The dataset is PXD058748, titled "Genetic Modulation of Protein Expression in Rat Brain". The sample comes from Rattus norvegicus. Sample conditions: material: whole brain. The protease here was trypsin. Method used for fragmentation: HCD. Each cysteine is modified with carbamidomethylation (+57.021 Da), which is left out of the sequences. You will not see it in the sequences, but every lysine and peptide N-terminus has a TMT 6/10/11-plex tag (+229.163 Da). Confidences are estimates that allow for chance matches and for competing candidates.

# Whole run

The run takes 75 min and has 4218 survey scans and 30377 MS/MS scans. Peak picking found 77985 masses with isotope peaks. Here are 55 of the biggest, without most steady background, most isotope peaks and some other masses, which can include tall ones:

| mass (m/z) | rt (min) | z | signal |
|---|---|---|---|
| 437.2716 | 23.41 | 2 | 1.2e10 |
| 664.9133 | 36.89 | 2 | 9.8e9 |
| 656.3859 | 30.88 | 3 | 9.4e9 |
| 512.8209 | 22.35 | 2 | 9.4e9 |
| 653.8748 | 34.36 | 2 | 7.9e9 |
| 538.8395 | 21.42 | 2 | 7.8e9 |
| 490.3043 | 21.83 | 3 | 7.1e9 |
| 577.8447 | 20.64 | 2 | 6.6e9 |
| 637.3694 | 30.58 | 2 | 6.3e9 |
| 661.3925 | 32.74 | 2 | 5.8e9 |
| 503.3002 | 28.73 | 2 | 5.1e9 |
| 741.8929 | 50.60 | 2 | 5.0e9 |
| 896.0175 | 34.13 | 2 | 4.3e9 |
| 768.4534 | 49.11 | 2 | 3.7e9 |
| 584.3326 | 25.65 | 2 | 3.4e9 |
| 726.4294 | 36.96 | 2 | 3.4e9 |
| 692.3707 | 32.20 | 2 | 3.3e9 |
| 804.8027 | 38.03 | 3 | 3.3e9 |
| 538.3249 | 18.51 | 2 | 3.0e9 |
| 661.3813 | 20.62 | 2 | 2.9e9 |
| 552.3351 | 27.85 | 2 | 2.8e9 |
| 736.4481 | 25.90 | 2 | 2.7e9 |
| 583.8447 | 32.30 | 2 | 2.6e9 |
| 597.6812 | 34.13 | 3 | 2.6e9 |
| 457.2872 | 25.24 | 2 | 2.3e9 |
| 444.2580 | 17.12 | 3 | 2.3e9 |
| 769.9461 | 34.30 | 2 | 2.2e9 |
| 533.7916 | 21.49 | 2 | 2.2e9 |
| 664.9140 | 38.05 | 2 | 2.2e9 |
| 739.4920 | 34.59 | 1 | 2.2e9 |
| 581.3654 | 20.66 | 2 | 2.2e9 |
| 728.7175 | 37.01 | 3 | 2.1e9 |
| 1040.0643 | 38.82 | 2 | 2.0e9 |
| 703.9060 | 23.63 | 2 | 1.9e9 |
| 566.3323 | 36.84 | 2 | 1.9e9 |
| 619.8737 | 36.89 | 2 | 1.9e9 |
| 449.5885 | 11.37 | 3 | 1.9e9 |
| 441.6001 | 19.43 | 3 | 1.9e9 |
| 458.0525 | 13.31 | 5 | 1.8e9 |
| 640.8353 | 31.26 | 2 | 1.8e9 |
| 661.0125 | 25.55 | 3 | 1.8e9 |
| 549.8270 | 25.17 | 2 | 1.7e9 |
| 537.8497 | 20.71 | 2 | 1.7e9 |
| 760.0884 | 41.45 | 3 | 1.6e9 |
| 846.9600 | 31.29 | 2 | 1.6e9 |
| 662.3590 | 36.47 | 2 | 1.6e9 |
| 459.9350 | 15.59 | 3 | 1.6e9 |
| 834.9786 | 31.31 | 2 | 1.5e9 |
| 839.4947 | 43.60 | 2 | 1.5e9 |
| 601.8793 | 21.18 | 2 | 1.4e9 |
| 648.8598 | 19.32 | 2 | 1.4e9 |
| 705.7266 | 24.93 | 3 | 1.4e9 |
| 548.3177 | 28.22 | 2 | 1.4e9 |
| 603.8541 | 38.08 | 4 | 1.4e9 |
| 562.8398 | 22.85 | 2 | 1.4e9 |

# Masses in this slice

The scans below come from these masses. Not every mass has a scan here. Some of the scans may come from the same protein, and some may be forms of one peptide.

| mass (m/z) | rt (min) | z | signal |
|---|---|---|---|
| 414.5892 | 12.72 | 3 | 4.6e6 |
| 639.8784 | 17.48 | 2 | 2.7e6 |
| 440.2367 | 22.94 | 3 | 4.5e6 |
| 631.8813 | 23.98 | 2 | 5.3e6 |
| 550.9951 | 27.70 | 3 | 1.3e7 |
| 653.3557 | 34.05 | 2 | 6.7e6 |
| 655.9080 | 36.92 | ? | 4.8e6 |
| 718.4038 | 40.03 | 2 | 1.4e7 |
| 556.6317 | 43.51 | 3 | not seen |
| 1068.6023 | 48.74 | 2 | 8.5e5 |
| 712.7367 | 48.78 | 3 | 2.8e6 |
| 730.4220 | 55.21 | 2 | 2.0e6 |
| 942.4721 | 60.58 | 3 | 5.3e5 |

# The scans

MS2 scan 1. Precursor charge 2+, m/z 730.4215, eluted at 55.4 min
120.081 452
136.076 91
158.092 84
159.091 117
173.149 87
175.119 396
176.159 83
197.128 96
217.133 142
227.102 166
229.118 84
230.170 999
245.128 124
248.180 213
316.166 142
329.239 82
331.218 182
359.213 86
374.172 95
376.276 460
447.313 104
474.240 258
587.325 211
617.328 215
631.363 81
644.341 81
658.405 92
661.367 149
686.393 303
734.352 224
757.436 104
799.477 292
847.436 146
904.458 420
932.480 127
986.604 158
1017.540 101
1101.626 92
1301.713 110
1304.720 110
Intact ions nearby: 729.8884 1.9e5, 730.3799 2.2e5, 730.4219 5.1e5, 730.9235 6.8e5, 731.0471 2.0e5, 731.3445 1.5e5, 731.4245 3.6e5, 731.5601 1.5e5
Annotation: whole tag at 230.170, imm(F) at 120.081, y(1) at 175.119, b(4) at 686.393, b(5) at 799.477, b(2) at 474.240, b(3) at 587.325, a(1) at 331.218, y(8) at 986.604, y(5) at 661.367, int. PEF at 374.172, y(9) at 1101.626, b(1) at 359.213, y(1)-NH3 at 158.092, y(5)-NH3 at 644.341
ID: EDLVLPEFLR, probability 0.99

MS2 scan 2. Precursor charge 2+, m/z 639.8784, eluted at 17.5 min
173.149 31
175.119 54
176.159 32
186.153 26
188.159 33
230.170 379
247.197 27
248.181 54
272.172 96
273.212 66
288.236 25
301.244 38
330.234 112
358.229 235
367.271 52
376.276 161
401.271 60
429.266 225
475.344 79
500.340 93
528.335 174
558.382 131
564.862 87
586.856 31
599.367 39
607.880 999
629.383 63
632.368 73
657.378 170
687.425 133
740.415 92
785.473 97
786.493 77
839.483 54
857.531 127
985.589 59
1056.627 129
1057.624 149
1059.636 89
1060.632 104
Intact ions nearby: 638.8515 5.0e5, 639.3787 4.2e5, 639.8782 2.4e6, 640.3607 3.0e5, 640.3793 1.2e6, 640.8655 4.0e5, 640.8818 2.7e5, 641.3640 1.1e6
Annotation: p-CH4SO(2+) at 607.880, whole tag at 230.170, b(1) at 358.229, b(2) at 429.266, b(3) at 528.335, b(4) at 657.378, y(1) at 376.276, y(4)-CH4SO at 687.425, y(3)-CH4SO at 558.382, y(6)-CH4SO at 857.531, a(1) at 330.234, a(3) at 500.340, b(5)-CH4SO at 740.415, y(2) at 475.344, y(5)-CH4SO at 786.493, a(4) at 629.383, a(2) at 401.271, b(6)-CH4SO at 839.483
ID: QAVEM(+15.99)VK, probability 0.99

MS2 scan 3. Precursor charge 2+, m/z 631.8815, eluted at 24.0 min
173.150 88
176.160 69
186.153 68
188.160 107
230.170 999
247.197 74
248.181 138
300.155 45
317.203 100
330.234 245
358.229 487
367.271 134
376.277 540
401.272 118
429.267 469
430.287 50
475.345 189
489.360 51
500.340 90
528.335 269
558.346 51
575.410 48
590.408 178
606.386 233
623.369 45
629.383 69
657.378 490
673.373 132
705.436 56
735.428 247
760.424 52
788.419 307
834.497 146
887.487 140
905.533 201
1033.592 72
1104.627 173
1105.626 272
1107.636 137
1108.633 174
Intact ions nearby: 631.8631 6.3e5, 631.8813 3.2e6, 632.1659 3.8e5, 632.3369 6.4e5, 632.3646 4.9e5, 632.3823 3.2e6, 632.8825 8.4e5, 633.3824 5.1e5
Compared with scan 2, the neutral mass is about 15.99 Da lighter. Recurring here: that scan's b(1), b(2), b(3), b(4), y(1) and y(2).
Annotation: whole tag at 230.170, y(1) at 376.277, b(4) at 657.378, b(1) at 358.229, b(2) at 429.267, b(5) at 788.419, b(3) at 528.335, y(4) at 735.428, a(1) at 330.234, y(3) at 606.386, y(6) at 905.533, y(2) at 475.345, y(5) at 834.497, b(6) at 887.487, a(2) at 401.272, a(3) at 500.340, a(4) at 629.383, a(5) at 760.424, p-NH3(2+) at 623.369, int. AVE at 300.155
ID: QAVEMVK, probability 0.99

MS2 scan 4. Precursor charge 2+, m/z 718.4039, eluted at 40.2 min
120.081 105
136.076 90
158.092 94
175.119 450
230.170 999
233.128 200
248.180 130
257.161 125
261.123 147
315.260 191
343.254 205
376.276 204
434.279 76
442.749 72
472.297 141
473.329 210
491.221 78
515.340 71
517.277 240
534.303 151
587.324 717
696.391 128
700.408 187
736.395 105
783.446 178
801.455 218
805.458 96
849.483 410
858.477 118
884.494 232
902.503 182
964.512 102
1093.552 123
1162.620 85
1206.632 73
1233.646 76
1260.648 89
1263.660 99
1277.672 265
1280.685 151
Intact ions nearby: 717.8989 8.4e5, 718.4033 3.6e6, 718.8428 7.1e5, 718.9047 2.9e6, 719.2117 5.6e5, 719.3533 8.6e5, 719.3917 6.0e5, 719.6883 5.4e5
Annotation: whole tag at 230.170, b(3) at 587.324, y(1) at 175.119, y(7) at 849.483, y(4)-NH3 at 517.277, b(6)-H2O at 884.494, b(5) at 801.455, b(1) at 343.254, int. PY-CO at 233.128, a(1) at 315.260, b(4) at 700.408, b(6) at 902.503, b(5)-H2O at 783.446, y(4) at 534.303, int. PY at 261.123, b(2) at 472.297, y(2)-NH3 at 257.161, y(9) at 1093.552, y(6) at 736.395, y(8) at 964.512, y(1)-NH3 at 158.092, imm(Y) at 136.076, b(8) at 1162.620
ID: LEDLTTPYVR, probability 0.99

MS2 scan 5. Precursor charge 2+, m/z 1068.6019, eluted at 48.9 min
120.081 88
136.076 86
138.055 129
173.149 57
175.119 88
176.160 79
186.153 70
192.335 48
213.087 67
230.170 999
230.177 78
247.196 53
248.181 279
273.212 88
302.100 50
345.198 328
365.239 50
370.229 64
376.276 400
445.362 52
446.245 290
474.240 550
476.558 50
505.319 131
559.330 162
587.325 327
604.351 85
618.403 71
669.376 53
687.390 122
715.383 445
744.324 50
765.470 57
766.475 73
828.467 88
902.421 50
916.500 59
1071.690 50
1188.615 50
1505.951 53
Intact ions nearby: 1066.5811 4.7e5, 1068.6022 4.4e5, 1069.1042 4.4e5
Annotation: whole tag at 230.170, b(2) at 474.240, b(4) at 715.383, y(1) at 376.276, b(1) at 345.198, b(3) at 587.325, a(2) at 446.245, a(3) at 559.330, y(2) at 505.319, a(4) at 687.390, b(5) at 828.467, imm(F) at 120.081, y(3) at 618.403, y(4) at 765.470
ID: DEIQISTGNALFIEK, probability 0.99

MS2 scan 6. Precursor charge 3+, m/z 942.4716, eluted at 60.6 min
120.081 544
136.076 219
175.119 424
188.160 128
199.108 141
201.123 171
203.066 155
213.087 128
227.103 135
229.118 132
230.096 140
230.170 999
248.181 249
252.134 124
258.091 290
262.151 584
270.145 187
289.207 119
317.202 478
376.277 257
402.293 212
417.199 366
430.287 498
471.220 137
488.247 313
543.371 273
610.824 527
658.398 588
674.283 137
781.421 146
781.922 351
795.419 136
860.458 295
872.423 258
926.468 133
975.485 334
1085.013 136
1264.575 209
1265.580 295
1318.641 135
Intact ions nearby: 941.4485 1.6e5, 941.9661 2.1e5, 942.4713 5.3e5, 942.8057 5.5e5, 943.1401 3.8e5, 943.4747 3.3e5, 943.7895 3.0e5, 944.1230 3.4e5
Annotation: whole tag at 230.170, b(4) at 658.398, y(2) at 262.151, imm(F) at 120.081, y(11)(2+) at 610.824, b(2) at 430.287, b(1) at 317.202, y(1) at 175.119, b(7) at 975.485, y(4) at 488.247, b(6) at 860.458, b(10) M+1 at 1265.580, b(3) at 543.371, y(8)-NH3 at 872.423, a(2) at 402.293, b(10) at 1264.575, int. LS at 201.123, int. DS at 203.066, y(14)(2+) at 781.421, int. PE-CO at 199.108, y(4)-NH3 at 471.220, y(12)-NH3 at 1318.641, int. PE at 227.103, int. LD at 229.118, a(1) at 289.207
ID: SLLDSDDSSDLLDFALSASRPESR, probability 0.90

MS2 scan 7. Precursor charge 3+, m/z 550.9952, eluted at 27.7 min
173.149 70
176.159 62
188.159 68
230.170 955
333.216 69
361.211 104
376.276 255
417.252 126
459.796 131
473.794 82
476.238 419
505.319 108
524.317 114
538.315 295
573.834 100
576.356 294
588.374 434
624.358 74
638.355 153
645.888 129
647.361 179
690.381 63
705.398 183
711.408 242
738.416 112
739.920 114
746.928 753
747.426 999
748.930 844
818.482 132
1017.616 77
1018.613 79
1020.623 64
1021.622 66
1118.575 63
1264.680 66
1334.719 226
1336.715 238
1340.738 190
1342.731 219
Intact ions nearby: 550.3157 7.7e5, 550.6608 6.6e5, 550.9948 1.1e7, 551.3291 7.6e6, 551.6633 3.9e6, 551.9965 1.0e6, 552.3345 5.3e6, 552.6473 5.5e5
Annotation: whole tag at 230.170, y(6)(2+) at 588.374, b(2) at 476.238, b(5)(2+) at 538.315, y(3) at 576.356, y(1) at 376.276, y(4) at 705.398, b(7)(2+) at 638.355, y(5) at 818.482, y(7)(2+) at 645.888, b(3)(2+) at 417.252, y(2) at 505.319, b(1) at 361.211, b(6)(2+) at 573.834, b(4)(2+) at 473.794, a(1) at 333.216
ID: MDKLEAEK, probability 0.99

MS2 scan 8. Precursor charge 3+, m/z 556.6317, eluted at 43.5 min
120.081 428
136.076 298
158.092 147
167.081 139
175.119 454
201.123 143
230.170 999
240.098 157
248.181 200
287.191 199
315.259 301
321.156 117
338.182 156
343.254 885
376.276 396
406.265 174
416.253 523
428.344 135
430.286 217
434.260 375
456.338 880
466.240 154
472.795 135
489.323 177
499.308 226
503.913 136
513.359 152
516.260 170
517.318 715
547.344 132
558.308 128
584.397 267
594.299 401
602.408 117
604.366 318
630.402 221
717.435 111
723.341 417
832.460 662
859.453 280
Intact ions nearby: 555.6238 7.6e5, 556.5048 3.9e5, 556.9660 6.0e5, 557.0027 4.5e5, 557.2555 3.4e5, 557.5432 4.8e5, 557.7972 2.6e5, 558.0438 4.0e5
Annotation: whole tag at 230.170, b(1) at 343.254, b(3) at 517.318, b(6) at 832.460, y(1) at 175.119, y(5) at 723.341, y(4) at 594.299, a(1) at 315.259, imm(Y) at 136.076, b(3)-H2O at 499.308, b(4) at 630.402, b(2) at 430.286, a(3) at 489.323, y(2) at 338.182, y(3) at 466.240, y(1)-NH3 at 158.092, int. SL at 201.123, y(2)-NH3 at 321.156, a(4) at 602.408, b(5) at 717.435
ID: LSSLSDLEQQYR, probability 0.99

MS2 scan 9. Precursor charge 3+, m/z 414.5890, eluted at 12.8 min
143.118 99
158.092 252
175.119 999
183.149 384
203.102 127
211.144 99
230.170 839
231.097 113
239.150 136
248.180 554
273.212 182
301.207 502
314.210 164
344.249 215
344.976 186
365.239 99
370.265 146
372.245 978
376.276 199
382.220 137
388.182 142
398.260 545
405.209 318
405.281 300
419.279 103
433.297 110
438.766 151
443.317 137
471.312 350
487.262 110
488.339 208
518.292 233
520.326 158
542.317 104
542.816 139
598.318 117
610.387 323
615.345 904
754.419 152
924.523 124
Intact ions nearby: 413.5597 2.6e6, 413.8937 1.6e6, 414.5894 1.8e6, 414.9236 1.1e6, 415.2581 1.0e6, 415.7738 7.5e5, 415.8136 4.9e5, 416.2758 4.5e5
Annotation: y(1) at 175.119, b(2) at 372.245, y(5) at 615.345, whole tag at 230.170, b(1) at 301.207, int. PI-CO at 183.149, b(3) at 471.312, b(4)-NH3 at 610.387, y(3) at 405.209, y(1)-NH3 at 158.092, y(4) at 518.292, a(2) at 344.249, a(1) at 273.212, b(4)(2+) at 314.210, y(6)-NH3 at 754.419, y(3)-NH3 at 388.182, a(3) at 443.317, int. TE-CO at 203.102, y(8)-NH3 at 924.523, y(5)-NH3 at 598.318, int. TE at 231.097, b(6)(2+) at 419.279, int. PI at 211.144
ID: AAVRPITER, probability 0.99

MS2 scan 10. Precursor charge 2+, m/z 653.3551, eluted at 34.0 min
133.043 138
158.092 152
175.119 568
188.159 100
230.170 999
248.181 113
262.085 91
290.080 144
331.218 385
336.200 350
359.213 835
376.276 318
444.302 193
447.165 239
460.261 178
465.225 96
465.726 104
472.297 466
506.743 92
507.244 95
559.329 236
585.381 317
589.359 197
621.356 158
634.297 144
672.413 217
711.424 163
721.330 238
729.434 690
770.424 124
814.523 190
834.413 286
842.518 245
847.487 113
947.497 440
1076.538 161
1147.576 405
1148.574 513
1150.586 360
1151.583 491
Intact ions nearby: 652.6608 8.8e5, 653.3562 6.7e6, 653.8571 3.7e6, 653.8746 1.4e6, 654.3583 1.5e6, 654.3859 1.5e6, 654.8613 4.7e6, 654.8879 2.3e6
Annotation: whole tag at 230.170, b(1) at 359.213, b(5) at 729.434, y(1) at 175.119, b(2) at 472.297, y(8) at 947.497, a(1) at 331.218, b(3) at 585.381, y(7) at 834.413, b(6) at 842.518, y(3)-NH3 at 447.165, y(6) at 721.330, b(4) at 672.413, a(2) at 444.302, a(6) at 814.523, b(5)-H2O at 711.424, y(1)-NH3 at 158.092, y(5) at 634.297, int. CE at 290.080, imm(C(cam)) at 133.043, int. CE-CO at 262.085
ID: EILSGLCER, probability 0.99

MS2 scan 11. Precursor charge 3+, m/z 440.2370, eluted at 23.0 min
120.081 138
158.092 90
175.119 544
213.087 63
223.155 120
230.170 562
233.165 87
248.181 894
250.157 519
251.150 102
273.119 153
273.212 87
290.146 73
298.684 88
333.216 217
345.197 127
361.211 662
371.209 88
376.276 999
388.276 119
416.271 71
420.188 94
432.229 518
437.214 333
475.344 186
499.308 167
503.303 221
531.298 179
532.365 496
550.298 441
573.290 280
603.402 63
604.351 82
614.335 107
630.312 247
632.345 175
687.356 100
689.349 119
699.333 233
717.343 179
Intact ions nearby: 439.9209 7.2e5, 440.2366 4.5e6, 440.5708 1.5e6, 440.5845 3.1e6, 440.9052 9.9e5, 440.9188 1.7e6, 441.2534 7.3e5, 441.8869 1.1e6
Annotation: whole tag at 230.170, y(1) at 175.119, b(2) at 432.229, y(4) at 550.298, y(3) at 437.214, a(3) at 503.303, b(3) at 531.298, b(4) at 632.345, y(2)-NH3 at 273.119, imm(F) at 120.081, b(1) at 345.197, b(4)-H2O at 614.335, y(5) at 687.356, y(3)-NH3 at 420.188, y(1)-NH3 at 158.092, a(4) at 604.351, y(2) at 290.146
ID: DSVTHLFDR, probability 0.99

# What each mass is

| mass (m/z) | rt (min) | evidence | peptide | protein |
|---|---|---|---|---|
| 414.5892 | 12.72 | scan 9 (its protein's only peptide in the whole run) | AAVRPITER | Fez2 (rests on one peptide) |
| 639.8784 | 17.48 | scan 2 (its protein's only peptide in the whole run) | QAVEM(+15.99)VK | Hspa13 (rests on one peptide) |
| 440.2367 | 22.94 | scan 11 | DSVTHLFDR | Vat1l |
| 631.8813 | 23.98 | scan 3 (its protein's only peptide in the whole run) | QAVEMVK | Hspa13 (rests on one peptide) |
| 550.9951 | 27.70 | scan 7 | MDKLEAEK | Ccdc6 |
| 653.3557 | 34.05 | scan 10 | EILSGLCER | Rgs12 |
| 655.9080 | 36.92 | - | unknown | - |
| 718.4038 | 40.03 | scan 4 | LEDLTTPYVR | Serpina3n |
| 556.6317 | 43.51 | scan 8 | LSSLSDLEQQYR | Erbb4 |
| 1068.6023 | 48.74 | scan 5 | DEIQISTGNALFIEK | Serpina3n |
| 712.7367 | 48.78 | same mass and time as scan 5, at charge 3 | DEIQISTGNALFIEK | Serpina3n |
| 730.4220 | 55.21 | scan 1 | EDLVLPEFLR | Rgs12 |
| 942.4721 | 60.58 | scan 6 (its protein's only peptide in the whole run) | SLLDSDDSSDLLDFALSASRPESR | Ahdc1 (rests on one peptide) |

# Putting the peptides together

- Scans 1 and 10: 2 peptides of Regulator of G-protein signaling 12 (Rgs12, O08774). These scans cover residues 986-994 and 1212-1221 of its 1387 residues.
- Scans 4 and 5: 2 peptides of Serine protease inhibitor A3N (Serpina3n, P09006). These scans cover residues 129-143 and 244-253 of its 418 residues.